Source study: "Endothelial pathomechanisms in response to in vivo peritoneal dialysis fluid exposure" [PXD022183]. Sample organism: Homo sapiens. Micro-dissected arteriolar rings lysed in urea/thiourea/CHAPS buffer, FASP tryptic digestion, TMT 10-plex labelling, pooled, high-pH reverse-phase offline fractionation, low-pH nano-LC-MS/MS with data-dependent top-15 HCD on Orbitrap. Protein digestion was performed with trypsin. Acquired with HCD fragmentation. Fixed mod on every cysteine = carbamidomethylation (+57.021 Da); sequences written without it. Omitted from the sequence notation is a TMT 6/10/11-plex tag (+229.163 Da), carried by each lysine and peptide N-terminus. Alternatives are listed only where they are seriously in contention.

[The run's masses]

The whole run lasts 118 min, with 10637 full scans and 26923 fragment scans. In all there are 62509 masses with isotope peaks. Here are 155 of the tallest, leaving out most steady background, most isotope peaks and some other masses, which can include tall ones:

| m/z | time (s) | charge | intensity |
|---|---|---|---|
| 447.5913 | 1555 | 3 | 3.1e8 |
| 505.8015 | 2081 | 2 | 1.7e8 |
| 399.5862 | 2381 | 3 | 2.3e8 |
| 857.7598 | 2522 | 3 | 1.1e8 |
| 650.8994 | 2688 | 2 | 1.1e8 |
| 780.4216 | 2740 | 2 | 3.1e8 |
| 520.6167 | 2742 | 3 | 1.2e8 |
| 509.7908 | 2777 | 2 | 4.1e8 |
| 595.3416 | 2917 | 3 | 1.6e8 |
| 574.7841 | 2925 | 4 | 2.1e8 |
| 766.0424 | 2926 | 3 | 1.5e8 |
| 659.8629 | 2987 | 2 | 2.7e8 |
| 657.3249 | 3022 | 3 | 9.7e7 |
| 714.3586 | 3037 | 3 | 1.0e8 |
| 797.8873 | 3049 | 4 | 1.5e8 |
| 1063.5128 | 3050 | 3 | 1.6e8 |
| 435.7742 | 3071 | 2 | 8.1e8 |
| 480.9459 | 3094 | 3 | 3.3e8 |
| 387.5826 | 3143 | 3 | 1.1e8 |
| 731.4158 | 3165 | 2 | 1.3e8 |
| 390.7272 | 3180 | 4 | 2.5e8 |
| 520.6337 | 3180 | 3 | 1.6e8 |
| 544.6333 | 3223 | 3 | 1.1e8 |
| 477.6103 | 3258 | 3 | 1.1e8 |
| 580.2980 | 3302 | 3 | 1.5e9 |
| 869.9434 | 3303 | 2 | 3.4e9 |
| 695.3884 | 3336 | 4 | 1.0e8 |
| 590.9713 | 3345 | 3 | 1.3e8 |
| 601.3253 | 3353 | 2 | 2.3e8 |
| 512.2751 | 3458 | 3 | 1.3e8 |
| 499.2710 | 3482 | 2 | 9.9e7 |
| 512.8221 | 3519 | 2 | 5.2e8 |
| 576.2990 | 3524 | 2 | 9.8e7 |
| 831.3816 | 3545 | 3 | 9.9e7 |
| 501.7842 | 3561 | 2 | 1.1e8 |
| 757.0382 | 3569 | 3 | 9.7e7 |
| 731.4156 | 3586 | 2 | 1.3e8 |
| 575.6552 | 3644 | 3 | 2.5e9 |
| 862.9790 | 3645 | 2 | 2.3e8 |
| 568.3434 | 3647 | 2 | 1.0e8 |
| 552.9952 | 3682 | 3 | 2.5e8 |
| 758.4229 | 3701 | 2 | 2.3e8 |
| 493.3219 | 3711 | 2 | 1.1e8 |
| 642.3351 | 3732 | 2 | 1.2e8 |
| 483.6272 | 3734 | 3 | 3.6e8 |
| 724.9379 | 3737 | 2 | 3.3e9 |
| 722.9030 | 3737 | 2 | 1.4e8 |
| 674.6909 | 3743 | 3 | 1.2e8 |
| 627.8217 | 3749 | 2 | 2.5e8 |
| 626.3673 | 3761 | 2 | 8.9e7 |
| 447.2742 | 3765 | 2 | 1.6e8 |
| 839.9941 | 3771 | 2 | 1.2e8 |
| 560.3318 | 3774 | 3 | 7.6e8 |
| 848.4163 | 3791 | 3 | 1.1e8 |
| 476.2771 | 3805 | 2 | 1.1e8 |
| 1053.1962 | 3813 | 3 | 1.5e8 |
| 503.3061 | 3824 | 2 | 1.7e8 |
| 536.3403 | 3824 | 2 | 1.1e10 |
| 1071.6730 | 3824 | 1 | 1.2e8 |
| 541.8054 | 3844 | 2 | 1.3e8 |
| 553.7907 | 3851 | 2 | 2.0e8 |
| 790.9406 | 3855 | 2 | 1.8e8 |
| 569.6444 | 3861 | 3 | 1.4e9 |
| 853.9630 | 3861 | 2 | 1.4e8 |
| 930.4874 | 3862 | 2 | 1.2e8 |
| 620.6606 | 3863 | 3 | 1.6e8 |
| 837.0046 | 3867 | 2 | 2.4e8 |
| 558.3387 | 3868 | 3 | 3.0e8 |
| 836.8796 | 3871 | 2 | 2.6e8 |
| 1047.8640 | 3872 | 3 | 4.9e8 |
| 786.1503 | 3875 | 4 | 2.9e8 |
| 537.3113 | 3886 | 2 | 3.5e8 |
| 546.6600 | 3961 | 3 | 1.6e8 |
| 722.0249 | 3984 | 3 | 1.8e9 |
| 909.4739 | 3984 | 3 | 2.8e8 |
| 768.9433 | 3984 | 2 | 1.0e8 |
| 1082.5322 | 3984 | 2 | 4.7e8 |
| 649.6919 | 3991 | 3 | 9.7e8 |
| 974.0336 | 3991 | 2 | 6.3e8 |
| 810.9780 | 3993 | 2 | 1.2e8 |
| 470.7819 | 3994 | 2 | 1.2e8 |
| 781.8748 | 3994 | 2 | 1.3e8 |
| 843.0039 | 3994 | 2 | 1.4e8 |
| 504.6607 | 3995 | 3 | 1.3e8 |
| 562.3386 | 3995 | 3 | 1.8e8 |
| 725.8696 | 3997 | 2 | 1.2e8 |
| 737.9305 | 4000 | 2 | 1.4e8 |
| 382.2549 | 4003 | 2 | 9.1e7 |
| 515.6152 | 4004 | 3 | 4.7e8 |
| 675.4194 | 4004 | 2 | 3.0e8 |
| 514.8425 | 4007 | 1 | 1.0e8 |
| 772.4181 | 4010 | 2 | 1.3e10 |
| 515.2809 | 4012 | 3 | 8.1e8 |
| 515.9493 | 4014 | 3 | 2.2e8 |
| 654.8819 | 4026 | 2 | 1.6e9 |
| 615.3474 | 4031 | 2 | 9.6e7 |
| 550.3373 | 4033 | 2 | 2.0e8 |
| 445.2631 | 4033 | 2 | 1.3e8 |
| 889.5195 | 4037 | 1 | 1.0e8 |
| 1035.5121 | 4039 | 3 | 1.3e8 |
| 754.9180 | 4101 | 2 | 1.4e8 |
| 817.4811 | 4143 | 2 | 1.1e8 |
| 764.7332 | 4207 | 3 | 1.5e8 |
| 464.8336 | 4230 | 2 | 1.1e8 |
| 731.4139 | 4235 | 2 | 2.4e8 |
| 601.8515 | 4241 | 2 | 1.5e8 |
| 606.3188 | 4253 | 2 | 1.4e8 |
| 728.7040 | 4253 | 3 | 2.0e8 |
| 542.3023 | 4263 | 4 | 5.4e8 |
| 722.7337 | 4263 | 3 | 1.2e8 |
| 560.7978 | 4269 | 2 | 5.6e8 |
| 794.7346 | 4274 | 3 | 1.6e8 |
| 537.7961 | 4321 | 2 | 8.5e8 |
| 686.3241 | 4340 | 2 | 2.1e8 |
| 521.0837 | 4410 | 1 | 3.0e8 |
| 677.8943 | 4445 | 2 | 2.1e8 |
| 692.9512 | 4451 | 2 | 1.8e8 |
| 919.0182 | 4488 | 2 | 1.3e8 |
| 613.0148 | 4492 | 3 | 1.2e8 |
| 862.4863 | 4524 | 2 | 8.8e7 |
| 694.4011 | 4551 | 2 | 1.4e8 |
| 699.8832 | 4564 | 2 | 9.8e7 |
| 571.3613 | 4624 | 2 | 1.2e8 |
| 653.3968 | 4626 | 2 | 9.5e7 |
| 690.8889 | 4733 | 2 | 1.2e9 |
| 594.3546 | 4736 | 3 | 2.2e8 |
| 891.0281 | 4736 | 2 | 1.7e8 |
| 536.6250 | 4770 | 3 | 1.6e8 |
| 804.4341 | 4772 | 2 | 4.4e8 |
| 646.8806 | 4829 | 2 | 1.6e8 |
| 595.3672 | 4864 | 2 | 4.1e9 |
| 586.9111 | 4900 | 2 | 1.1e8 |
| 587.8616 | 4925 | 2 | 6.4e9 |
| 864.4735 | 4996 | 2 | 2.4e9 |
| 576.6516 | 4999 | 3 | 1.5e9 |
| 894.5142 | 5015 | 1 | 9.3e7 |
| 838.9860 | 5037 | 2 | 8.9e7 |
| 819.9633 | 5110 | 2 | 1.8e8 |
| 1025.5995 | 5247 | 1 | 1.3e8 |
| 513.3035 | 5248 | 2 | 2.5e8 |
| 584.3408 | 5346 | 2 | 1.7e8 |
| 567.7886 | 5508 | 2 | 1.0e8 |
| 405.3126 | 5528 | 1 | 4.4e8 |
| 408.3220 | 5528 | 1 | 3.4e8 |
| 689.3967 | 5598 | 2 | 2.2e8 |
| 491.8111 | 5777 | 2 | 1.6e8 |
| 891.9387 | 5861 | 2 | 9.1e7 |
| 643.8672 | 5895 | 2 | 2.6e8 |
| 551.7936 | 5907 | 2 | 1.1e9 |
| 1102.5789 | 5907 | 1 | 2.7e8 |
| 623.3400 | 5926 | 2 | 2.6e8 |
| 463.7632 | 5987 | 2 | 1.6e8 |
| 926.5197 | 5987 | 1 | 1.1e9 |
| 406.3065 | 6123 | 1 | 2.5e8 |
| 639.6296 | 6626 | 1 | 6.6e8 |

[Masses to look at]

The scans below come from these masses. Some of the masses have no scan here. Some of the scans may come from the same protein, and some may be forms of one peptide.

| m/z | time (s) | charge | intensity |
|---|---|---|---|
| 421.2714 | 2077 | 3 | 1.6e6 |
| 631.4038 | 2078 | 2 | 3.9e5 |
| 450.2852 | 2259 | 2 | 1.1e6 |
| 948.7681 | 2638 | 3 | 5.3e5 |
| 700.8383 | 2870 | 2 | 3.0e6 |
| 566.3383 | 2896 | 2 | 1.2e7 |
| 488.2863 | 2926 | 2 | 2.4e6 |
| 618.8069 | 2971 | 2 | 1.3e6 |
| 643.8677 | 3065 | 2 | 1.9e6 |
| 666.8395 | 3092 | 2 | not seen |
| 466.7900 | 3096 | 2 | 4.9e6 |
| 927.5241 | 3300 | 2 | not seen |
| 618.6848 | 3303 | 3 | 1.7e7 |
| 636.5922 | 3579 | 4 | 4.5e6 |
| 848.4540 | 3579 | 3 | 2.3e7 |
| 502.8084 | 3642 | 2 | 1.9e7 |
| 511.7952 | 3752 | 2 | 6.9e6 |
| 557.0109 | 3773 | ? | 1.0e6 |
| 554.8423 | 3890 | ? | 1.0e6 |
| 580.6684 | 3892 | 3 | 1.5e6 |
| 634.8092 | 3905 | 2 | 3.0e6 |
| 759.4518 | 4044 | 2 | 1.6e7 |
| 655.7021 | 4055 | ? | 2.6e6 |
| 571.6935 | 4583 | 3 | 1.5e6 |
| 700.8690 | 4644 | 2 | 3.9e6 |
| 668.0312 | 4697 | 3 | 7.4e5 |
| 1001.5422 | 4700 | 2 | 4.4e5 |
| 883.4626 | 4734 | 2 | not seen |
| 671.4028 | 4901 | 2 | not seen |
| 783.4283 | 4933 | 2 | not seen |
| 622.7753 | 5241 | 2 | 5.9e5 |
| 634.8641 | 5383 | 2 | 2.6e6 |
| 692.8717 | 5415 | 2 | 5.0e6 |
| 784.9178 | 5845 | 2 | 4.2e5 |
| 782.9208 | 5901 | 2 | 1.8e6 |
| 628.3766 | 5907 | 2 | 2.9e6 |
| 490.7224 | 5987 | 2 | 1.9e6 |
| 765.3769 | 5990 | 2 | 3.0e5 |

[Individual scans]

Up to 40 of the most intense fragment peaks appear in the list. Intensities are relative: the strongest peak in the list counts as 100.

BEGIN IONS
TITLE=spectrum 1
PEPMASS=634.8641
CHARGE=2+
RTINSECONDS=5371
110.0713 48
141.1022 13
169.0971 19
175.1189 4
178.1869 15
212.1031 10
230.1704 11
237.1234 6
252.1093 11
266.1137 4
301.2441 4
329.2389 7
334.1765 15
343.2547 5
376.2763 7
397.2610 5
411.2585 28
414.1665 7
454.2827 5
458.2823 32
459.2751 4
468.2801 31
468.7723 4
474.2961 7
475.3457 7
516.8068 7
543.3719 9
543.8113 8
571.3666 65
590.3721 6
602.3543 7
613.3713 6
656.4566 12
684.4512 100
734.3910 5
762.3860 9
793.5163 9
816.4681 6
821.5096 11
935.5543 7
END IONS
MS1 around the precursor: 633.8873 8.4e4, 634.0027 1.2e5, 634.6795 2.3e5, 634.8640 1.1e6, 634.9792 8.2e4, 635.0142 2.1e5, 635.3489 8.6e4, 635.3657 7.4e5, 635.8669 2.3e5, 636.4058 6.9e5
Identified fragments:
237.1234 y2 +AF
334.1765 y3 +P
329.2389 b1 +V
458.2823 b2 +E
571.3666 b3 +L
684.4512 b4 +L
821.5096 b5 +H
411.2585 b5++
935.5543 b6 +N
468.2801 b6++
516.8068 b7++ +P
459.2751 b6-H2O++
543.8113 b8-NH3++
301.2441 a1
543.3719 a3
656.4566 a4
793.5163 a5
141.1022 internal-PA-CO
169.0971 internal-PA
212.1031 internal-NP
252.1093 internal-HN
110.0713 immonium H
230.1704 cleaved tag
Possible peptides:
* VELLHNPAF (confident)

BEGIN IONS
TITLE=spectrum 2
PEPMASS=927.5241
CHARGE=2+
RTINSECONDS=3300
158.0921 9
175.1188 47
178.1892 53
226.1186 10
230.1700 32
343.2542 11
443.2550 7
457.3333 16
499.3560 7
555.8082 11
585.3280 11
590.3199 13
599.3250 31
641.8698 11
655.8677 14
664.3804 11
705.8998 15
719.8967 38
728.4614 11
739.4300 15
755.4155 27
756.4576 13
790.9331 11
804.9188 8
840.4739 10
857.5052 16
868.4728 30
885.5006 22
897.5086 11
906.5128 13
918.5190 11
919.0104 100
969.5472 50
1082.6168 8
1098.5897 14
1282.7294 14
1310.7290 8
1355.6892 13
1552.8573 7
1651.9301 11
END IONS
Identified fragments:
175.1188 y1 +R
969.5472 y9
1098.5897 y10 +E
1355.6892 y12 +QE
343.2542 b1 +L
499.3560 b2 +R
756.4576 b4 +QE
885.5006 b5 +E
555.8082 b7++ +PQ
599.3250 b8++ +S
1310.7290 b9 +L
655.8677 b9++
719.8967 b10++ +Q
755.4155 b11++ +A
790.9331 b12++ +A
840.4739 b13++ +V
158.0921 y1-NH3
739.4300 b4-NH3
868.4728 b5-NH3
590.3199 b8-H2O++
728.4614 a4
857.5052 a5
1282.7294 a9
918.5190 prec-H2O++
919.0104 prec-NH3++
226.1186 internal-PQ
230.1700 cleaved tag
Possible peptides:
* LRQEEPQSLQAAVR (confident)

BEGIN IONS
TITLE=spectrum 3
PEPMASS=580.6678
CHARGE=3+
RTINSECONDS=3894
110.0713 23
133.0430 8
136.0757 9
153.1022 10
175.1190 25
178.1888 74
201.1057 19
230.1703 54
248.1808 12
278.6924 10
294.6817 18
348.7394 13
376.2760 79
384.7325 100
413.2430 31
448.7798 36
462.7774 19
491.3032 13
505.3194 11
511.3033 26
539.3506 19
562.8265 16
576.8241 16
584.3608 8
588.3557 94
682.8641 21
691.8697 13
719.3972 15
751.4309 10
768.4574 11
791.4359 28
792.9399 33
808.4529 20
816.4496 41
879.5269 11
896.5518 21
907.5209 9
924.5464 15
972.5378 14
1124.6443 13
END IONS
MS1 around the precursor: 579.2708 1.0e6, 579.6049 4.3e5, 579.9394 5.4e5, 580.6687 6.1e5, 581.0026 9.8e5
Identified fragments:
376.2760 y1 +K
491.3032 y2 +D
588.3557 y3 +P
294.6817 y3++
719.3972 y4 +M
816.4496 y5 +P
972.5378 y7 +GV
278.6924 b3++ +LGR
768.4574 b5 +PD
384.7325 b5++
413.2430 b6++ +G
924.5464 b7 +V
462.7774 b7++
511.3033 b8++ +P
576.8241 b9++ +M
682.8641 b11++ +PD
539.3506 b3-NH3
751.4309 b5-NH3
808.4529 b6-NH3
907.5209 b7-NH3
896.5518 a7
230.1703 cleaved tag
Possible peptides:
* LGRPDGVPMPDK (confident)

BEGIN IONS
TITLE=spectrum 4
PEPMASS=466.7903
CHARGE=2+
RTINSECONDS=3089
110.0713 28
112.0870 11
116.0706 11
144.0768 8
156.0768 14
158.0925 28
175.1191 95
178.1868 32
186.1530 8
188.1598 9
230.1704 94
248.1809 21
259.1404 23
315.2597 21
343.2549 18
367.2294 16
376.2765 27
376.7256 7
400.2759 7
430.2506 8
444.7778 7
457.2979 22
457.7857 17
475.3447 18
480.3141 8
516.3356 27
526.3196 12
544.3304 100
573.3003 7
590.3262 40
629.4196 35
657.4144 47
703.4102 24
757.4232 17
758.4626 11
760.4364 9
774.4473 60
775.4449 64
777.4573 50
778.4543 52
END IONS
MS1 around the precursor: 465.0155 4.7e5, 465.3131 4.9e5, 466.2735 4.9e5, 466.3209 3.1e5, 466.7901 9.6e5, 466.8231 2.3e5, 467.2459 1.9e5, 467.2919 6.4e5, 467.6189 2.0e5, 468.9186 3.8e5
Identified fragments:
175.1191 y1 +R
590.3262 y6
343.2549 b1 +L
400.2759 b2 +G
457.2979 b3 +G
544.3304 b4 +S
657.4144 b5 +L
758.4626 b6 +T
158.0925 y1-NH3
259.1404 y2-NH3
573.3003 y6-NH3
526.3196 b4-H2O
315.2597 a1
516.3356 a4
629.4196 a5
457.7857 prec-H2O++
112.0870 immonium R-NH3
230.1704 cleaved tag
Possible peptides:
* LGGSLTR (confident)

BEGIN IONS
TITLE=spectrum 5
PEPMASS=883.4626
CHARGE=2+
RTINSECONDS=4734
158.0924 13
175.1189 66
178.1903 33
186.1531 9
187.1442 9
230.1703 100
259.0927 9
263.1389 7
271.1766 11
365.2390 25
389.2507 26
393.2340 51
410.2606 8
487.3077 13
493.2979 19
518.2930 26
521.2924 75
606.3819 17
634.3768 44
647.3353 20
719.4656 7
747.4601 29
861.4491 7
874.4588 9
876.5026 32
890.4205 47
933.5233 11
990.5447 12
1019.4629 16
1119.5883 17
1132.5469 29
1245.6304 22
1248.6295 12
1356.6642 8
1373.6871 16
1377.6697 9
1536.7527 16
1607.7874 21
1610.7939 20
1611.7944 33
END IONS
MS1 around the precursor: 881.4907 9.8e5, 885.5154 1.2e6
Identified fragments:
175.1189 y1 +R
389.2507 y3 +TL
518.2930 y4 +E
647.3353 y5 +E
890.4205 y8 +GGE
1019.4629 y9 +E
1132.5469 y10 +L
1245.6304 y11 +L
1373.6871 y12 +Q
393.2340 b1 +Y
521.2924 b2 +Q
634.3768 b3 +L
747.4601 b4 +L
876.5026 b5 +E
933.5233 b6 +G
990.5447 b7 +G
1119.5883 b8 +E
1248.6295 b9 +E
1377.6697 b10 +E
158.0924 y1-NH3
271.1766 y2-NH3
1356.6642 y12-NH3
365.2390 a1
493.2979 a2
606.3819 a3
719.4656 a4
874.4588 prec-H2O++
259.0927 internal-EE
230.1703 cleaved tag
Possible peptides:
* YQLLEGGEEETLR (confident)

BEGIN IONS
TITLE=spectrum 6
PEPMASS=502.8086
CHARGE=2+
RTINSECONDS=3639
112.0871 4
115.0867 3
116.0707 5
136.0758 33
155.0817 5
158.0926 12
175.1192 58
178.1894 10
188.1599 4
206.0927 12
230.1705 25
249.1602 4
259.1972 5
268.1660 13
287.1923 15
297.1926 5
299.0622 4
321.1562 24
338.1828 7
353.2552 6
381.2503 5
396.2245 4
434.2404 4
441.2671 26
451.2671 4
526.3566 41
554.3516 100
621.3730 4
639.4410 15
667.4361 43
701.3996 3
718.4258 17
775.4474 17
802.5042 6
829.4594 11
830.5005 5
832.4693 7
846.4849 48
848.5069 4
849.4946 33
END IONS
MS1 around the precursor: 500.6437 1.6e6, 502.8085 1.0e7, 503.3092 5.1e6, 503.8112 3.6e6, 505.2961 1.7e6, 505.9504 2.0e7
Identified fragments:
175.1192 y1 +R
338.1828 y2 +Y
451.2671 y3 +I
621.3730 y5 +GL
718.4258 y6 +P
287.1923 b1 +G
441.2671 b3 +PG
554.3516 b4 +L
667.4361 b5 +I
830.5005 b6 +Y
158.0926 y1-NH3
321.1562 y2-NH3
434.2404 y3-NH3
701.3996 y6-NH3
259.1972 a1
526.3566 a4
639.4410 a5
802.5042 a6
155.0817 internal-PG
268.1660 internal-PGL
381.2503 internal-PGLI
112.0871 immonium R-NH3
136.0758 immonium Y
230.1705 cleaved tag
Possible peptides:
* GPGLIYR (confident)

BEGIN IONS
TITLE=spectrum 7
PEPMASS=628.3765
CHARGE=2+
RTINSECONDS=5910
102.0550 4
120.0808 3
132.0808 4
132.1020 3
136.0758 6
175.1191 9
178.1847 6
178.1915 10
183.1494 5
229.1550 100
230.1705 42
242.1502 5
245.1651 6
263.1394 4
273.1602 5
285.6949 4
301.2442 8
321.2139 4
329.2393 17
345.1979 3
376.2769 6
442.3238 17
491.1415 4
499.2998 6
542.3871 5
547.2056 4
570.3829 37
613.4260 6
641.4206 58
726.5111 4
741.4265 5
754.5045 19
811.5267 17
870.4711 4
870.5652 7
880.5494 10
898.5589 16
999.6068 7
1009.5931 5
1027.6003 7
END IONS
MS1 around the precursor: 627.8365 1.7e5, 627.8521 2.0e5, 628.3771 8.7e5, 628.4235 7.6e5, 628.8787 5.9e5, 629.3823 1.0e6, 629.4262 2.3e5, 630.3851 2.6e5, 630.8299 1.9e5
Identified fragments:
132.1020 y1 +I
229.1550 y2 +P
329.2393 b1 +V
442.3238 b2 +L
570.3829 b3 +Q
641.4206 b4 +A
754.5045 b5 +L
811.5267 b6 +G
898.5589 b7 +S
1027.6003 b8 +E
880.5494 b7-H2O
1009.5931 b8-H2O
301.2442 a1
542.3871 a3
613.4260 a4
726.5111 a5
870.5652 a7
999.6068 a8
242.1502 internal-LQ
102.0550 immonium E
230.1705 cleaved tag
Possible peptides:
* VLQALGSEPI (confident)

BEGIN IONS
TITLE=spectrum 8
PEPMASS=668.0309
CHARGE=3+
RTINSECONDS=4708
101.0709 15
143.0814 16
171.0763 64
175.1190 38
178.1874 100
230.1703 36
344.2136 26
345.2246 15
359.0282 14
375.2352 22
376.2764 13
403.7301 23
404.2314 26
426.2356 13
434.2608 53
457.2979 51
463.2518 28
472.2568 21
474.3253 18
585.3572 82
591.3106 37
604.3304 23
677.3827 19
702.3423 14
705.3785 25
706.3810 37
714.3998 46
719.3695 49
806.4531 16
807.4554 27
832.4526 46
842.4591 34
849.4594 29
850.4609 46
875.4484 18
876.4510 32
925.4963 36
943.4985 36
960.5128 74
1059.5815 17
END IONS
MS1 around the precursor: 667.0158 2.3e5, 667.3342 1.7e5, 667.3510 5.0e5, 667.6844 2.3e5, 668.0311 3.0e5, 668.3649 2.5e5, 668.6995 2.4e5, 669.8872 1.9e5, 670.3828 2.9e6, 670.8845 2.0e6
Identified fragments:
175.1190 y1 +R
375.2352 y3 +LS
591.3106 y5 +SE
719.3695 y6 +Q
832.4526 y7 +L
960.5128 y8 +Q
1059.5815 y9 +V
344.2136 b1 +N
457.2979 b2 +L
585.3572 b3 +Q
714.3998 b4 +E
842.4591 b5 +Q
943.4985 b6 +T
702.3423 y6-NH3
925.4963 b6-H2O
101.0709 immonium Q
230.1703 cleaved tag
Possible peptides:
* NLQEQTVQLQSELSR (confident)

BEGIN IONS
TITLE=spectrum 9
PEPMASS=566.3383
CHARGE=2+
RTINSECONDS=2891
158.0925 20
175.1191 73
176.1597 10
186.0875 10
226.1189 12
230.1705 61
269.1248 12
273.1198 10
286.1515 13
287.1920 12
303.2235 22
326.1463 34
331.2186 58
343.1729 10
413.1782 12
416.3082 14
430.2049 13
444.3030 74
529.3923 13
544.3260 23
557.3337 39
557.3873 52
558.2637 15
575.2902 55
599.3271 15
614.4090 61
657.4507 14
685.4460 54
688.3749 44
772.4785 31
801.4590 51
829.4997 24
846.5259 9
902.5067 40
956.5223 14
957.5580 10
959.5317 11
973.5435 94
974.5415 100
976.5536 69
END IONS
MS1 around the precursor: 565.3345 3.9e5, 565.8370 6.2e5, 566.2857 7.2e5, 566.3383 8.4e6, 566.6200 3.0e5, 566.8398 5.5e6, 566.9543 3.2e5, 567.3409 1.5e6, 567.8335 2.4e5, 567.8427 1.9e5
Identified fragments:
175.1191 y1 +R
575.2902 y6
688.3749 y7 +I
801.4590 y8 +L
331.2186 b1 +T
444.3030 b2 +L
557.3873 b3 +I
614.4090 b4 +G
685.4460 b5 +A
772.4785 b6 +S
829.4997 b7 +G
957.5580 b8 +Q
158.0925 y1-NH3
286.1515 y2-NH3
343.1729 y3-NH3
430.2049 y4-NH3
558.2637 y6-NH3
303.2235 a1
416.3082 a2
529.3923 a3
657.4507 a5
557.3337 prec-H2O++
186.0875 internal-GQ
273.1198 internal-SGQ
230.1705 cleaved tag
Possible peptides:
* TLIGASGQR (confident)

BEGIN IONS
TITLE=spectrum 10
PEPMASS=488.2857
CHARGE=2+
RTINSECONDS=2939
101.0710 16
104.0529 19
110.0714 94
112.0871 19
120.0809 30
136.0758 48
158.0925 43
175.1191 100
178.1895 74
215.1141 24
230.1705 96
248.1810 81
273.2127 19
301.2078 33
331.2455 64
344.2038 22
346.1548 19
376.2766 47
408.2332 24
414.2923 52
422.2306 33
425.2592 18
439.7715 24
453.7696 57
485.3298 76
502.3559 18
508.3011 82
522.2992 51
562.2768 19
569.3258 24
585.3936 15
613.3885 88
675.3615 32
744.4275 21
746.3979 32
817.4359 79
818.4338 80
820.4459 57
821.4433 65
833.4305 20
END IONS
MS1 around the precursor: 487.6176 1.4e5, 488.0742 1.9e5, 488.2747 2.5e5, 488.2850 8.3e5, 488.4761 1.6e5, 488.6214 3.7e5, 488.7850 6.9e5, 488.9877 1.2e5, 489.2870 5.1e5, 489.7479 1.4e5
Identified fragments:
175.1191 y1 +R
562.2768 y5
675.3615 y6 +L
301.2078 b1 +A
414.2923 b2 +L
485.3298 b3 +A
613.3885 b4 +Q
744.4275 b5 +M
158.0925 y1-NH3
215.1141 y2-NH3
346.1548 y3-NH3
273.2127 a1
585.3936 a4
101.0710 immonium Q
104.0529 immonium M
112.0871 immonium R-NH3
230.1705 cleaved tag
Possible peptides:
* ALAQMGR (confident)

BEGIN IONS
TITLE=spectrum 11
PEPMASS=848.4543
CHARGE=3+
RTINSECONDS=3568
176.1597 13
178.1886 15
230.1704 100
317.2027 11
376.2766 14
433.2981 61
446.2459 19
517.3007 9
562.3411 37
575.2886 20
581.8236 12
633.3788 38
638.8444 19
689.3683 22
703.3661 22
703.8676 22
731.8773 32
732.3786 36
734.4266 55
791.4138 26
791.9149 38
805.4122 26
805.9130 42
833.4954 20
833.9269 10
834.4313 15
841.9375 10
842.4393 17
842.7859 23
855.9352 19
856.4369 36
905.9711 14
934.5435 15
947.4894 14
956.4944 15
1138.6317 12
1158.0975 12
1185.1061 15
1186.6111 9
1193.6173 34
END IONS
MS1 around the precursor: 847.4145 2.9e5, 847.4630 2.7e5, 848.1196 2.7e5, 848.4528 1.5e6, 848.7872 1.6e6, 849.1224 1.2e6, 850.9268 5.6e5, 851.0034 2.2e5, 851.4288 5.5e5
Identified fragments:
376.2766 y1 +K
433.2981 y2 +G
562.3411 y3 +E
633.3788 y4 +A
734.4266 y5 +T
833.4954 y6 +V
934.5435 y7 +T
1138.6317 y9 +GF
317.2027 b1 +S
446.2459 b2 +E
575.2886 b3 +E
517.3007 b5++ +TK
581.8236 b6++ +E
638.8444 b7++ +N
703.3661 b8++ +E
731.8773 b9++ +G
805.4122 b10++ +F
855.9352 b11++ +T
842.7859 prec-NH3+++
230.1704 cleaved tag
703.8676 b8++ 13C
732.3786 b9++ 13C
805.9130 b10++ 13C
856.4369 b11++ 13C
Possible peptides:
* SEETKENEGFTVTAEGK (confident)

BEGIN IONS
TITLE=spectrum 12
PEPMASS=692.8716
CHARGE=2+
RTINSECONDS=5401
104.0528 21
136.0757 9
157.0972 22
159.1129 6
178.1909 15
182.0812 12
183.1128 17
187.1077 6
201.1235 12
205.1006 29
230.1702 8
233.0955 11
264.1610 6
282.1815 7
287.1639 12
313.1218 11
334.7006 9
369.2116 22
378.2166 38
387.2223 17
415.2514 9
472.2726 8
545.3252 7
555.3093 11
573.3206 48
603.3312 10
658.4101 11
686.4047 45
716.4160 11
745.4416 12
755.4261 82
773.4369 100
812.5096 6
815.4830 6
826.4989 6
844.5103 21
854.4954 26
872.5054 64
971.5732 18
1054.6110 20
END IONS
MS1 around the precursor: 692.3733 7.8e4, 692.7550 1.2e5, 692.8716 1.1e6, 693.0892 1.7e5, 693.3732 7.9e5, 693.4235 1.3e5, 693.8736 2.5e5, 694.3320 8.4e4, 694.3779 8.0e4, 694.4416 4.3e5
Identified fragments:
182.0812 y1 +Y
313.1218 y2 +M
415.2514 b2 +GQ
472.2726 b3 +G
573.3206 b4 +T
686.4047 b5 +L
773.4369 b6 +S
872.5054 b7 +V
971.5732 b8 +V
555.3093 b4-H2O
755.4261 b6-H2O
854.4954 b7-H2O
1054.6110 b9-H2O
545.3252 a4
658.4101 a5
745.4416 a6
844.5103 a7
159.1129 internal-SV-CO
183.1128 internal-LS-H2O
187.1077 internal-SV
201.1235 internal-LS
205.1006 internal-TM-CO
233.0955 internal-TM
387.2223 internal-SVVT
104.0528 immonium M
136.0757 immonium Y
230.1702 cleaved tag
Possible peptides:
* GQGTLSVVTMY (confident)

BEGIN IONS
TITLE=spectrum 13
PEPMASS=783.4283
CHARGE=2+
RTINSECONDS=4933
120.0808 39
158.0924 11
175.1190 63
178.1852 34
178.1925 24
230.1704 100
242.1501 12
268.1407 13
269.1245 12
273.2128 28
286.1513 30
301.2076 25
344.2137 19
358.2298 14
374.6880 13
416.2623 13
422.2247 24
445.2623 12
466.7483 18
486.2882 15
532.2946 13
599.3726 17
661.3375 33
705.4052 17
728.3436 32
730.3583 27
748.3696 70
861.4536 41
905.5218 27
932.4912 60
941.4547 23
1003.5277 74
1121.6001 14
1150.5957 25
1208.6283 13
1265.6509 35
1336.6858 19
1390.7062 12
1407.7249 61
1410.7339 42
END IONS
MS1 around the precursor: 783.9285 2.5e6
Identified fragments:
175.1190 y1 +R
416.2623 y3 +IQ
705.4052 y6 +AAF
905.5218 y8 +SI
1121.6001 y10 +SE
1208.6283 y11 +S
1265.6509 y12 +G
301.2076 b1 +A
358.2298 b2 +G
445.2623 b3 +S
532.2946 b4 +S
661.3375 b5 +E
748.3696 b6 +S
861.4536 b7 +I
932.4912 b8 +A
1003.5277 b9 +A
1150.5957 b10 +F
158.0924 y1-NH3
286.1513 y2-NH3
730.3583 b6-H2O
273.2128 a1
242.1501 internal-IQ
120.0808 immonium F
230.1704 cleaved tag
Possible peptides:
* AGSSESIAAFIQR (confident)

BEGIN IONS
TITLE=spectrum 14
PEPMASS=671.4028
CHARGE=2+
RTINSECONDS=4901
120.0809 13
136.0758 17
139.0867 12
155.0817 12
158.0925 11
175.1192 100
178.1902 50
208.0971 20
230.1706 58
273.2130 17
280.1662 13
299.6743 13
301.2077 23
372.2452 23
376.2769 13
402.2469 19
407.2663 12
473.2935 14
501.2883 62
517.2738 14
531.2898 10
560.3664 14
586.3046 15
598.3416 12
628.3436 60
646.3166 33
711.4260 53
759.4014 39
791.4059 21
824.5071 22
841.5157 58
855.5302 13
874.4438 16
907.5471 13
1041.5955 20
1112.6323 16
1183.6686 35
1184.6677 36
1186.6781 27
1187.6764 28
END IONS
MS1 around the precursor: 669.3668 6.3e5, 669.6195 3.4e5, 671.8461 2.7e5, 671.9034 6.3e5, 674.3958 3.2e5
Identified fragments:
175.1192 y1 +R
841.5157 y7
1041.5955 y9 +AE
301.2077 b1 +A
372.2452 b2 +A
501.2883 b3 +E
598.3416 b4 +P
711.4260 b5 +L
824.5071 b6 +L
158.0925 y1-NH3
907.5471 b7-H2O
273.2130 a1
473.2935 a3
230.1706 cleaved tag
Possible peptides:
* AAEPLLTLER (confident)

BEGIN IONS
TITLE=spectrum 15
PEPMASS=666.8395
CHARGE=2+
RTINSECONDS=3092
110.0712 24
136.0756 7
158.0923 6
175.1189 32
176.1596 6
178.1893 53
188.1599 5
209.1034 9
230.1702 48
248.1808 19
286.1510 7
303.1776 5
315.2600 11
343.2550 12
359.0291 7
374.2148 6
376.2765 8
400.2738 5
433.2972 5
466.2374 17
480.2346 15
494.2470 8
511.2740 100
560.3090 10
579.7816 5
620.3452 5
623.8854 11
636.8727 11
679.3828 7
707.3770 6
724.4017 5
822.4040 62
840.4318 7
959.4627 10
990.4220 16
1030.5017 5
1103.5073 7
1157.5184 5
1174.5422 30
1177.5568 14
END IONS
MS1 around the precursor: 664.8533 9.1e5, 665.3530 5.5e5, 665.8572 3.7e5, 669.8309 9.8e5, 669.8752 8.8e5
Identified fragments:
175.1189 y1 +R
303.1776 y2 +Q
374.2148 y3 +A
511.2740 y4 +H
990.4220 y8
343.2550 b1 +L
400.2738 b2 +G
560.3090 b3 +C
707.3770 b4 +F
822.4040 b5 +D
959.4627 b6 +H
480.2346 b6++
1030.5017 b7 +A
579.7816 b8++ +Q
158.0923 y1-NH3
286.1510 y2-NH3
494.2470 y4-NH3
315.2600 a1
679.3828 a4
209.1034 internal-HA
110.0712 immonium H
230.1702 cleaved tag
Possible peptides:
* LGCFDHAQR (confident)

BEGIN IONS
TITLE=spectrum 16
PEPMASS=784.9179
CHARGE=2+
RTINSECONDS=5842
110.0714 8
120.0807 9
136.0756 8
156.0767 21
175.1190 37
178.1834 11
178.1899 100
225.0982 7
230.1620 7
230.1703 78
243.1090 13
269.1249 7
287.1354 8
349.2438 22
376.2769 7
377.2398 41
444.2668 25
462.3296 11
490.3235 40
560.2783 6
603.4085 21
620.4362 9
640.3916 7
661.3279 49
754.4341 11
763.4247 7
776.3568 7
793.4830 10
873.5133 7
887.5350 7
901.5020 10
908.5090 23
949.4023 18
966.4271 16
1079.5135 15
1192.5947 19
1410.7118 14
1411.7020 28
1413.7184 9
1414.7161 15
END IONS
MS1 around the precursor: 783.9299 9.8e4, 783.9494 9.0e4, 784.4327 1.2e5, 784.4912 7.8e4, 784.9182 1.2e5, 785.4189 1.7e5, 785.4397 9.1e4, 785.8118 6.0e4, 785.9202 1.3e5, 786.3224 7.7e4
Identified fragments:
175.1190 y1 +R
560.2783 y5
661.3279 y6 +T
776.3568 y7 +D
966.4271 y8 +W[+3.9949]
1079.5135 y9 +I
1192.5947 y10 +L
377.2398 b1 +F
490.3235 b2 +L
603.4085 b3 +I
793.4830 b4 +W[+3.9949]
908.5090 b5 +D
287.1354 y2-NH3
949.4023 y8-NH3
349.2438 a1
462.3296 a2
120.0807 immonium F
230.1703 cleaved tag
Possible peptides:
* FLIW[+3.9949]DTAGQER (probable)

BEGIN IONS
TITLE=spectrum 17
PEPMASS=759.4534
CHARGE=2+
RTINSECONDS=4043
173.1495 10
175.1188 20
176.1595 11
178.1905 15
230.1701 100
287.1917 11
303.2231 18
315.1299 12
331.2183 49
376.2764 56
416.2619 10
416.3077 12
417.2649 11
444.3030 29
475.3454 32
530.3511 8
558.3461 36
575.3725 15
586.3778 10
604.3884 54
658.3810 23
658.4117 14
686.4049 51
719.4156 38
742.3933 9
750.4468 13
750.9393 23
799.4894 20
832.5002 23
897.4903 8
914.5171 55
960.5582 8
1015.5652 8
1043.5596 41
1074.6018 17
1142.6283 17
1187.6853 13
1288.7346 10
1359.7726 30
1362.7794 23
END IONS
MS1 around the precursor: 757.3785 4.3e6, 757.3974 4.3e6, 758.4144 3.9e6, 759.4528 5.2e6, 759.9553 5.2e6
Identified fragments:
376.2764 y1 +K
475.3454 y2 +V
604.3884 y3 +E
719.4156 y4 +D
832.5002 y5 +I
960.5582 y6 +Q
1074.6018 y7 +N
1187.6853 y8 +L
331.2183 b1 +T
444.3030 b2 +L
558.3461 b3 +N
686.4049 b4 +Q
799.4894 b5 +I
914.5171 b6 +D
1043.5596 b7 +E
1142.6283 b8 +V
586.3778 y3-H2O
897.4903 b6-NH3
303.2231 a1
416.3077 a2
530.3511 a3
658.4117 a4
1015.5652 a7
750.4468 prec-H2O++
750.9393 prec-NH3++
230.1701 cleaved tag
Possible peptides:
* TLNQIDEVK (confident)

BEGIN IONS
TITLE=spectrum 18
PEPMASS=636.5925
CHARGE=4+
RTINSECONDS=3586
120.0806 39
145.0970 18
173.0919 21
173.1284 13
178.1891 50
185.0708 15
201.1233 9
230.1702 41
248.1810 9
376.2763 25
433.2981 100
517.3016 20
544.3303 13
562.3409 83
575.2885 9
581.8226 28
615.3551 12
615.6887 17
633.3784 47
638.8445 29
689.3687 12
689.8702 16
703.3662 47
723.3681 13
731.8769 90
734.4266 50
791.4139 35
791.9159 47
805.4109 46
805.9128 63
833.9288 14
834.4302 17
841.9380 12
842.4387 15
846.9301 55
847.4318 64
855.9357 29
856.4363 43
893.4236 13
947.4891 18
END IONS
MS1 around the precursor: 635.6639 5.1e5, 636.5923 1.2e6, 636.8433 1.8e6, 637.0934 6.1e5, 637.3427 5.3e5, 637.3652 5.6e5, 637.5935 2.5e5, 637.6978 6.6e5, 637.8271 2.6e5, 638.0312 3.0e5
Same neutral mass as scan 11, at another charge and at about the same time. Recurring here: that scan's b9++, b10++, b11++, y1, y2, y3, y4 and y5.
Identified fragments:
376.2763 y1 +K
433.2981 y2 +G
562.3409 y3 +E
633.3784 y4 +A
734.4266 y5 +T
575.2885 b3 +SEE
517.3016 b5++ +TK
581.8226 b6++ +E
638.8445 b7++ +N
703.3662 b8++ +E
731.8769 b9++ +G
805.4109 b10++ +F
855.9357 b11++ +T
544.3303 y3-H2O
723.3681 b9-NH3++
846.9301 b11-H2O++
145.0970 internal-TA-CO
173.0919 internal-TA
173.1284 internal-TV-CO
201.1233 internal-TV
120.0806 immonium F
230.1702 cleaved tag
805.9128 b10++ 13C
847.4318 b11-H2O++ 13C
856.4363 b11++ 13C
Possible peptides:
* SEETKENEGFTVTAEGK (confident)

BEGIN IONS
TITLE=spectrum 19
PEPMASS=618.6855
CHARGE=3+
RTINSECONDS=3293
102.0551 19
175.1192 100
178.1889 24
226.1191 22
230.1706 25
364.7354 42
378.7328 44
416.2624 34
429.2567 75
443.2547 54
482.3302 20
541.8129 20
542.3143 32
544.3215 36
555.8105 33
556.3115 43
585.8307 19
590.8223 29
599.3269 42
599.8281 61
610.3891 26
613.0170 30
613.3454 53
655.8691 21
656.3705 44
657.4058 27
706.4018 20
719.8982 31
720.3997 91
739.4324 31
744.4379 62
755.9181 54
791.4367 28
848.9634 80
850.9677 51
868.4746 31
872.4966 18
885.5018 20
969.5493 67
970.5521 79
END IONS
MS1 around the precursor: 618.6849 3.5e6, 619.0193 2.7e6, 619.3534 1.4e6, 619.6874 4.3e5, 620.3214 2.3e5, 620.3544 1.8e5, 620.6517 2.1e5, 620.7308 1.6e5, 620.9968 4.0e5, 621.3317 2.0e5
Same neutral mass as scan 2, in a different charge state and at about the same time. Shared peaks include scan 2's b5, b7++, b8++, b9++, b10++, y1 and y9.
Identified fragments:
175.1192 y1 +R
416.2624 y4 +AAV
544.3215 y5 +Q
657.4058 y6 +L
744.4379 y7 +S
872.4966 y8 +Q
969.5493 y9 +P
378.7328 b4++
885.5018 b5 +E
443.2547 b5++
555.8105 b7++ +PQ
599.3269 b8++ +S
655.8691 b9++ +L
719.8982 b10++ +Q
482.3302 b2-NH3
610.3891 b3-NH3
739.4324 b4-NH3
868.4746 b5-NH3
613.0170 prec-NH3+++
226.1191 internal-PQ
102.0551 immonium E
230.1706 cleaved tag
556.3115 b7++ 13C
599.8281 b8++ 13C
970.5521 y9 13C
Possible peptides:
* LRQEEPQSLQAAVR (confident)

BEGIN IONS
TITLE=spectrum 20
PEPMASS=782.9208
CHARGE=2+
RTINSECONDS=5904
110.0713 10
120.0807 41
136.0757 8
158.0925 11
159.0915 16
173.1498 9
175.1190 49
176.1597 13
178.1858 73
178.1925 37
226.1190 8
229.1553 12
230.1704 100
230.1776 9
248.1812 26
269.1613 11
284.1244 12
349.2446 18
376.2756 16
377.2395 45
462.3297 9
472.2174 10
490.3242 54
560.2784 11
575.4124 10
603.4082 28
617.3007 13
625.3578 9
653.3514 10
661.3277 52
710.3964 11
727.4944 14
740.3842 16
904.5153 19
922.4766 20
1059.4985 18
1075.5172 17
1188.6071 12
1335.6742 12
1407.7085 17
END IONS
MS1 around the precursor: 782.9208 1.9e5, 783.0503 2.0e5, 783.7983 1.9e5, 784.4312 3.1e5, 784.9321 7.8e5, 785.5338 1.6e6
Against scan 16, this peptide measures about 3.99 Da lighter. Recurring here: scan 16's b1, b2, b3, y1, y5 and y6. Moved by the same mass: scan 16's b5 to 904.5153, y9 to 1075.5172, y10 to 1188.6071.
Identified fragments:
175.1190 y1 +R
560.2784 y5
661.3277 y6 +T
1075.5172 y9 +IWD
1188.6071 y10 +L
377.2395 b1 +F
490.3242 b2 +L
603.4082 b3 +I
904.5153 b5 +WD
158.0925 y1-NH3
472.2174 y4-NH3
349.2446 a1
462.3297 a2
575.4124 a3
120.0807 immonium F
159.0915 immonium W
230.1704 cleaved tag
Possible peptides:
* FLIWDTAGQER (confident)

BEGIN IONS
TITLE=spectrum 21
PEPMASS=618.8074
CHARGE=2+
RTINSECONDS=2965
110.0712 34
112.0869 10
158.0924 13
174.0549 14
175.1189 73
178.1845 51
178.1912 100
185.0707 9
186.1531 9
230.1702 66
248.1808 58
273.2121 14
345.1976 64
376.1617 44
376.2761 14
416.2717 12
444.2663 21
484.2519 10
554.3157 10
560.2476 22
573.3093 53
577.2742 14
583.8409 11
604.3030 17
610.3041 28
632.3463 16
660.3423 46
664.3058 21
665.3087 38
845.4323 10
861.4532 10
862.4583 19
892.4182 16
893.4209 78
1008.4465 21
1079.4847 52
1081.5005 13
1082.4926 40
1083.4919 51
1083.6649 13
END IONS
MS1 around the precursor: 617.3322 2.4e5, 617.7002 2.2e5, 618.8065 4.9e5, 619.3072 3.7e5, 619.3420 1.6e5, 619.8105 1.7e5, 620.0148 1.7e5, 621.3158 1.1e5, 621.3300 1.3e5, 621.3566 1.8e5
Identified fragments:
175.1189 y1 +R
577.2742 y4 +PSW[+31.9898]
664.3058 y5 +S
892.4182 y7 +VE
345.1976 b1 +D
444.2663 b2 +V
573.3093 b3 +E
660.3423 b4 +S
158.0924 y1-NH3
376.1617 y2-NH3
560.2476 y4-NH3
416.2717 a2
632.3463 a4
112.0869 immonium R-NH3
230.1702 cleaved tag
Possible peptides:
* DVESPSW[+31.9898]R (probable)

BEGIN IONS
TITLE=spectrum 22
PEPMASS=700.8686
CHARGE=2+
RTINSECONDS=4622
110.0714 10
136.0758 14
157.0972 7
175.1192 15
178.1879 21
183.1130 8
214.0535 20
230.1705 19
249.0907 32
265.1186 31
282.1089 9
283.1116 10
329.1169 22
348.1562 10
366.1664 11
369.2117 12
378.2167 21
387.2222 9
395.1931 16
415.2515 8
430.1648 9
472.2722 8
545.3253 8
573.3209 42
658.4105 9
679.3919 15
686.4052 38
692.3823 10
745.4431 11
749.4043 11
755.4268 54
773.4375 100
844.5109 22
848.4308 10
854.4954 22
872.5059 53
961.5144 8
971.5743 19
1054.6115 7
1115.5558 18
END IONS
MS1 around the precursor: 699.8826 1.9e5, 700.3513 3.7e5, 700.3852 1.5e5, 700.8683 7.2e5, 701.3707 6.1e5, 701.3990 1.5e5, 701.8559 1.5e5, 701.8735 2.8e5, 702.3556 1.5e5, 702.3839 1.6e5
Relative to scan 12, the neutral mass is about 15.99 Da heavier. Shared peaks include that scan's b2, b3, b4, b5, b6, b7 and b8. Shifted by that mass: scan 12's y2 to 329.1169.
Identified fragments:
329.1169 y2 +M[+15.9949]Y
430.1648 y3 +T
415.2515 b2 +GQ
472.2722 b3 +G
573.3209 b4 +T
686.4052 b5 +L
773.4375 b6 +S
872.5059 b7 +V
971.5743 b8 +V
265.1186 y2-CH4SO
366.1664 y3-CH4SO
755.4268 b6-H2O
854.4954 b7-H2O
1054.6115 b9-H2O
545.3253 a4
658.4105 a5
745.4431 a6
844.5109 a7
249.0907 internal-TM[+15.9949]
387.2222 internal-SVVT
136.0758 immonium Y
230.1705 cleaved tag
Possible peptides:
* GQGTLSVVTM[+15.9949]Y (confident)

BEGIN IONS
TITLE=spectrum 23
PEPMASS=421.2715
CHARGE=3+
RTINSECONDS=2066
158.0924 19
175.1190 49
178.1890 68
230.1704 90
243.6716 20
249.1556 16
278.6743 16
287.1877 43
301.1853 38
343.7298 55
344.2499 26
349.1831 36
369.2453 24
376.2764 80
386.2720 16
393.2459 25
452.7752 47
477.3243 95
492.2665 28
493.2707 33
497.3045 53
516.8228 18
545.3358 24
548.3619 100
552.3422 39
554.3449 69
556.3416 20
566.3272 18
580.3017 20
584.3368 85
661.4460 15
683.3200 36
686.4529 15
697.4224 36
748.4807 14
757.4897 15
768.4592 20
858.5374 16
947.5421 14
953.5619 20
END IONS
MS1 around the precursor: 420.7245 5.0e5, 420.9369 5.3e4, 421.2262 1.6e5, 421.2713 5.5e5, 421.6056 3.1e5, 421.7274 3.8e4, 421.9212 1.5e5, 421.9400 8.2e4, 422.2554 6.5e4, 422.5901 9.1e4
Identified fragments:
376.2764 y1 +K
477.3243 y2 +T
548.3619 y3 +A
661.4460 y4 +L
748.4807 y5 +S
386.2720 b1 +R
301.1853 b3++ +QS
393.2459 b5++ +LA
497.3045 b2-NH3
249.1556 b2-NH3++
584.3368 b3-NH3
697.4224 b4-NH3
768.4592 b5-NH3
230.1704 cleaved tag
Possible peptides:
* RQSLATK (confident)

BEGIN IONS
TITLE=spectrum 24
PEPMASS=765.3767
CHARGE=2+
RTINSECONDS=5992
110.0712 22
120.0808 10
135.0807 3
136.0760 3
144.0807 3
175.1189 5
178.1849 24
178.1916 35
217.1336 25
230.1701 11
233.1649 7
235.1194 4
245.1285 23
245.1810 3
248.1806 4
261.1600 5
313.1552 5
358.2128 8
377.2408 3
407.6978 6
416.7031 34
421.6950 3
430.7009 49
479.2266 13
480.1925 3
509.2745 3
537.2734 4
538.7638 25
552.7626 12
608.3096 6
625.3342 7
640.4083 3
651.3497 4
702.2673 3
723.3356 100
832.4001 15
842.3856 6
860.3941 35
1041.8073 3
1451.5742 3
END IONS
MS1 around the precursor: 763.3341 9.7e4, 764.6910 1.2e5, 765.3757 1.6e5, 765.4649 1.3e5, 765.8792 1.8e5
Identified fragments:
313.1552 y2 +FF
377.2408 b1 +F
537.2734 b2 +C
608.3096 b3 +A
723.3356 b4 +D
860.3941 b5 +H
430.7009 b5++
479.2266 b6++ +P
552.7626 b7++ +F
842.3856 b5-H2O
421.6950 b5-H2O++
509.2745 a2
832.4001 a5
217.1336 internal-PF-CO
233.1649 internal-FL-CO
235.1194 internal-HP
245.1285 internal-PF
261.1600 internal-FL
358.2128 internal-PFL
110.0712 immonium H
120.0808 immonium F
230.1701 cleaved tag
Possible peptides:
* FCADHPFLFF (confident)

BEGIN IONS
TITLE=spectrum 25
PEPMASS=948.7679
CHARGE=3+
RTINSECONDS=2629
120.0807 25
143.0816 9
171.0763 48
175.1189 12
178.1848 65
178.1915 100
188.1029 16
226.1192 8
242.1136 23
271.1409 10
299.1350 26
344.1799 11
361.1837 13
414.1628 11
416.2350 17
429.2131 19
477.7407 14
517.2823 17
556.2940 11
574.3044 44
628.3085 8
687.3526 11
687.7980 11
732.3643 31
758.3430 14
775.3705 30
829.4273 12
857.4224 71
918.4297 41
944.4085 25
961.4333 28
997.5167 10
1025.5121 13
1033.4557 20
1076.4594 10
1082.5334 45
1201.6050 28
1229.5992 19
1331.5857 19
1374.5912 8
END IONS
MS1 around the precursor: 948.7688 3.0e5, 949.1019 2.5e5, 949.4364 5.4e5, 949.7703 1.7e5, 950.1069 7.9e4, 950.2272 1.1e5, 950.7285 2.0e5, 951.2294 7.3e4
Identified fragments: no ion series assigned
Possible peptides: no confident match

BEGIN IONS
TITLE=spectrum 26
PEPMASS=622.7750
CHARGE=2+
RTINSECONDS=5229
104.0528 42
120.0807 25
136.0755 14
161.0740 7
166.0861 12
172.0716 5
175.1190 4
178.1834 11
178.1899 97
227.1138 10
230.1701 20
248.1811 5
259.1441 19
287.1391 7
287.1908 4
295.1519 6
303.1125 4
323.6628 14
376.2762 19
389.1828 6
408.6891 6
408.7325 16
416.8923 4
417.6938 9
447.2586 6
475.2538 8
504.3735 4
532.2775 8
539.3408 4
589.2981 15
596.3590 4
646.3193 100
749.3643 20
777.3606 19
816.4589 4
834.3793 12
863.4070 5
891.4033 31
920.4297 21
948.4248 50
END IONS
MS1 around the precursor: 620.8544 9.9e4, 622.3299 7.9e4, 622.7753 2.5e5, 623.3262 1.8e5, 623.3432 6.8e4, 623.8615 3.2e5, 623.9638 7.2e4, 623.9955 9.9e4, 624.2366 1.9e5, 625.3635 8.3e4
Identified fragments:
166.0861 y1 +F
287.1908 b1 +G
475.2538 b3 +GM
532.2775 b4 +G
589.2981 b5 +G
646.3193 b6 +G
777.3606 b7 +M
834.3793 b8 +G
891.4033 b9 +G
948.4248 b10 +G
447.2586 a3
749.3643 a7
863.4070 a9
920.4297 a10
172.0716 internal-GGG
303.1125 internal-GMGG
104.0528 immonium M
120.0807 immonium F
230.1701 cleaved tag
Possible peptides:
* GGMGGGMGGGMF (confident)

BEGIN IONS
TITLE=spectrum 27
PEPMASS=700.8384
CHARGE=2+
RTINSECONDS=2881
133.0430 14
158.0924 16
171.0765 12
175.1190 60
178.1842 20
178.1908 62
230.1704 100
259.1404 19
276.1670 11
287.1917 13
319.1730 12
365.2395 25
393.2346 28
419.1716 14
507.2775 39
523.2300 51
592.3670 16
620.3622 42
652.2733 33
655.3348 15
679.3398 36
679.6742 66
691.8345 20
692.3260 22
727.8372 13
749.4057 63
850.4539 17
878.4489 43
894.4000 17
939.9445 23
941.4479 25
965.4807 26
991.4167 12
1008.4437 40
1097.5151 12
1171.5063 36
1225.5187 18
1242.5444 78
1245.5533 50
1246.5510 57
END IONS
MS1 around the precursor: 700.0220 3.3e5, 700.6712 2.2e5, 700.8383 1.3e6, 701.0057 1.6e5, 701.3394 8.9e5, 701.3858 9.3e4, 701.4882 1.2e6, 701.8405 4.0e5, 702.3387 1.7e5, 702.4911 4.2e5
Identified fragments:
175.1190 y1 +R
276.1670 y2 +T
523.2300 y4 +SC
652.2733 y5 +E
894.4000 y7 +LE
1008.4437 y8 +N
393.2346 b1 +Y
507.2775 b2 +N
620.3622 b3 +L
749.4057 b4 +E
878.4489 b5 +E
965.4807 b6 +S
158.0924 y1-NH3
259.1404 y2-NH3
419.1716 y3-NH3
991.4167 y8-NH3
365.2395 a1
592.3670 a3
850.4539 a5
691.8345 prec-H2O++
692.3260 prec-NH3++
133.0430 immonium C(cam)
230.1704 cleaved tag
Possible peptides:
* YNLEESCTR (confident)

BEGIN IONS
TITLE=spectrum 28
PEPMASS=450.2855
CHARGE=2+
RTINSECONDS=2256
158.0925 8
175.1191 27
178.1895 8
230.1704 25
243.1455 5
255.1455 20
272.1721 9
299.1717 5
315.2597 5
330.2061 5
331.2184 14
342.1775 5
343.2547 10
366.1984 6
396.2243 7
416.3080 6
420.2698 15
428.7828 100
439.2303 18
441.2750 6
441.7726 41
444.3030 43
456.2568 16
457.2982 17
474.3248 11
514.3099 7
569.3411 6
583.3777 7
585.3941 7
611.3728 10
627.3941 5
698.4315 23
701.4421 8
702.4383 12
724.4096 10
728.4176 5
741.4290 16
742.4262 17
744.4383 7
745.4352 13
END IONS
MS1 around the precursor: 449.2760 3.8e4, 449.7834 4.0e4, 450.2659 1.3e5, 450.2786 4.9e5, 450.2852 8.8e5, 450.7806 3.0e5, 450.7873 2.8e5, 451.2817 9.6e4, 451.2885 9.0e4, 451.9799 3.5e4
Identified fragments: no ion series assigned
Possible peptides: unidentified

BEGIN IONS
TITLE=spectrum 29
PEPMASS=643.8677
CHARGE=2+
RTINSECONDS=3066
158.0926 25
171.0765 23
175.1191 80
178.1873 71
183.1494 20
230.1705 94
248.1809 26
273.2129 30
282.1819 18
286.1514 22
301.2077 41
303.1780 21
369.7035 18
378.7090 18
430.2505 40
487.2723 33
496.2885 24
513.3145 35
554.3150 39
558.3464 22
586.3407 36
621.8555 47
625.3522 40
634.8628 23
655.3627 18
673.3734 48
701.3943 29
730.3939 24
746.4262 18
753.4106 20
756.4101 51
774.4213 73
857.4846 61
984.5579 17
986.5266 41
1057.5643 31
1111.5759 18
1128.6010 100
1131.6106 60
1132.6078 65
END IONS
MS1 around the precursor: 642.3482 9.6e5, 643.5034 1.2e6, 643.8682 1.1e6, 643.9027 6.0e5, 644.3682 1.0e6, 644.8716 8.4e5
Identified fragments:
175.1191 y1 +R
303.1780 y3 +AG
513.3145 y5 +PL
701.3943 y7 +ST
857.4846 y9 +GV
986.5266 y10 +E
301.2077 b1 +A
430.2505 b2 +E
487.2723 b3 +G
586.3407 b4 +V
673.3734 b5 +S
774.4213 b6 +T
984.5579 b8 +PL
158.0926 y1-NH3
286.1514 y3-NH3
496.2885 y5-NH3
655.3627 b5-H2O
756.4101 b6-H2O
273.2129 a1
558.3464 a4
746.4262 a6
634.8628 prec-H2O++
282.1819 internal-PLA
230.1705 cleaved tag
Possible peptides:
* AEGVSTPLAGR (confident)

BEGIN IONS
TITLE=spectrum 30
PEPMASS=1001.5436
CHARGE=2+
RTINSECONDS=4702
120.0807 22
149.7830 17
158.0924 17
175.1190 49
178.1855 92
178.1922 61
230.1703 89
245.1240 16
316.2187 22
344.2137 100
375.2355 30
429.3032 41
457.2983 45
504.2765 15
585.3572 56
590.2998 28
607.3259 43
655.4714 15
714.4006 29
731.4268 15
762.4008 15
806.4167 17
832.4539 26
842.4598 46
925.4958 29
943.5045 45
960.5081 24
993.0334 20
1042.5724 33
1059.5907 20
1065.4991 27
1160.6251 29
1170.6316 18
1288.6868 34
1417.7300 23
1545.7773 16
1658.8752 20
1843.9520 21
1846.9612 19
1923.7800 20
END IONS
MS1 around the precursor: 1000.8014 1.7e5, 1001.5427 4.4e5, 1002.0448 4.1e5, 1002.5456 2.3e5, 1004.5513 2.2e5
The same neutral mass as scan 8, in a different charge state and at about the same time. Recurring here: scan 8's b3, b4, b5, b6, y1, y3, y7 and y8.
Identified fragments:
175.1190 y1 +R
375.2355 y3 +LS
504.2765 y4 +E
832.4539 y7 +LQS
960.5081 y8 +Q
1160.6251 y10 +TV
1288.6868 y11 +Q
1417.7300 y12 +E
1545.7773 y13 +Q
1658.8752 y14 +L
344.2137 b1 +N
457.2983 b2 +L
585.3572 b3 +Q
714.4006 b4 +E
842.4598 b5 +Q
943.5045 b6 +T
1042.5724 b7 +V
1170.6316 b8 +Q
158.0924 y1-NH3
245.1240 y2-NH3
925.4958 b6-H2O
316.2187 a1
429.3032 a2
993.0334 prec-NH3++
230.1703 cleaved tag
Possible peptides:
* NLQEQTVQLQSELSR (confident)

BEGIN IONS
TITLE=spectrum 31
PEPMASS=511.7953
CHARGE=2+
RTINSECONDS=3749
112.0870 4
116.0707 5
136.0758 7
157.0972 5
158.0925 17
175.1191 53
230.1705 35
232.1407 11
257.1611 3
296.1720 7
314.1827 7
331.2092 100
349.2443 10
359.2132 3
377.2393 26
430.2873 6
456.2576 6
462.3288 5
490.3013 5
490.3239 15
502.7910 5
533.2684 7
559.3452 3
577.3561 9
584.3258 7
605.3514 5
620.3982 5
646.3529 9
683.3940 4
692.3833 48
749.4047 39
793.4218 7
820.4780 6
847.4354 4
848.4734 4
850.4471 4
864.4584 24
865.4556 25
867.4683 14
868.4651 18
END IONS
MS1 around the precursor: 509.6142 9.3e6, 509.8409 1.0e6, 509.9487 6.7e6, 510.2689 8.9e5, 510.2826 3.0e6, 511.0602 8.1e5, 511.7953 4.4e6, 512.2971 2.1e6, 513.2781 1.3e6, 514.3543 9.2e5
Identified fragments:
175.1191 y1 +R
331.2092 y3 +GV
533.2684 y5 +SD
646.3529 y6 +I
377.2393 b1 +F
490.3239 b2 +I
577.3561 b3 +S
692.3833 b4 +D
749.4047 b5 +G
848.4734 b6 +V
158.0925 y1-NH3
257.1611 y2-NH3
314.1827 y3-NH3
559.3452 b3-H2O
349.2443 a1
462.3288 a2
820.4780 a6
502.7910 prec-H2O++
157.0972 internal-GV
112.0870 immonium R-NH3
230.1705 cleaved tag
Possible peptides:
* FISDGVR (confident)

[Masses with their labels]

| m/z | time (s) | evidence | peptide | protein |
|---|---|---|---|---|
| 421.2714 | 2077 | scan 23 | RQSLATK | MYO1C |
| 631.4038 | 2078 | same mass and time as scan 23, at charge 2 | RQSLATK | MYO1C |
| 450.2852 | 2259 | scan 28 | no label | - |
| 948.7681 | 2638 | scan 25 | no label | - |
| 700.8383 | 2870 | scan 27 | YNLEESCTR | C3 |
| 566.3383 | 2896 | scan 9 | TLIGASGQR | C3 |
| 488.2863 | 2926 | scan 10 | ALAQMGR | C3 |
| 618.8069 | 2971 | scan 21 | DVESPSW[+31.9898]R | MYO1C |
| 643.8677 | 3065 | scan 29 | AEGVSTPLAGR | PML |
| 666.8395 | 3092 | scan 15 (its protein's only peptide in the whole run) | LGCFDHAQR | UBE2O (rests on one peptide) |
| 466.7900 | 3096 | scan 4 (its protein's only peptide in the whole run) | LGGSLTR | CAPZB (rests on one peptide) |
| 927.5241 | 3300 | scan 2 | LRQEEPQSLQAAVR | PML |
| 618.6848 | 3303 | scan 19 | LRQEEPQSLQAAVR | PML |
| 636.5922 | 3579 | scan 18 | SEETKENEGFTVTAEGK | C3 |
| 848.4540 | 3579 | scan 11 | SEETKENEGFTVTAEGK | C3 |
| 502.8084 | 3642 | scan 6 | GPGLIYR | AHSG |
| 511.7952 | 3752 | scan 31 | FISDGVR | C3 |
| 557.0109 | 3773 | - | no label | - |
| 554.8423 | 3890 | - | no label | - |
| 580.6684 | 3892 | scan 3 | LGRPDGVPMPDK | PGK1 (or a close relative) |
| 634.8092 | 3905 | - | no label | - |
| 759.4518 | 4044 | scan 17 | TLNQIDEVK | AHSG |
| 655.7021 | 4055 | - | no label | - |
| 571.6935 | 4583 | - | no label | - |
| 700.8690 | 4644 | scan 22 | GQGTLSVVTM[+15.9949]Y | C3 |
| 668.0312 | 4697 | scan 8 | NLQEQTVQLQSELSR | TPR |
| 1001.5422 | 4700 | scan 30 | NLQEQTVQLQSELSR | TPR |
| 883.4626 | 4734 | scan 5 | YQLLEGGEEETLR | MYO1C |
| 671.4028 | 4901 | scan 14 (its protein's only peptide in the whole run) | AAEPLLTLER | NEMF (rests on one peptide) |
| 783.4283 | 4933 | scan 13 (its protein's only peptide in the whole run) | AGSSESIAAFIQR | BAG6 (rests on one peptide) |
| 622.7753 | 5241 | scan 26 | GGMGGGMGGGMF | HSPD1 |
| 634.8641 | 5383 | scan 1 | VELLHNPAF | C3 |
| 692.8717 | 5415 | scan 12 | GQGTLSVVTMY | C3 |
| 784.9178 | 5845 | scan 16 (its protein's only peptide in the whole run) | FLIW[+3.9949]DTAGQER | RAB22A (or a close relative) (rests on one peptide) |
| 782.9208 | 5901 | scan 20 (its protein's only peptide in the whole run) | FLIWDTAGQER | RAB22A (or a close relative) (rests on one peptide) |
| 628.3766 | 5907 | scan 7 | VLQALGSEPI | MYO1C |
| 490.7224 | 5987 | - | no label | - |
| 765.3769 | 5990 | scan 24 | FCADHPFLFF | SERPINB9 (or a close relative) |

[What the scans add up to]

- Scans 1, 9, 10, 11, 12, 18, 22, 27 and 31: 7 peptides of Complement C3 (C3, P01024). These scans cover residues 536-544, 864-872, 920-926, 1195-1201, 1321-1348 and 1483-1491 of its 1663 residues.
- Scans 2, 19 and 29: 2 peptides of Protein PML (PML, P29590). These scans cover residues 359-372 and 862-872 of its 882 residues.
- Scans 5, 7, 21 and 23: 4 peptides of Unconventional myosin-Ic (MYO1C, O00159). These scans cover residues 241-253, 405-412, 734-740 and 910-919 of its 1063 residues.
- Scans 6 and 17: 2 peptides of Alpha-2-HS-glycoprotein (AHSG, P02765). These scans cover residues 22-28 and 59-67 of its 367 residues.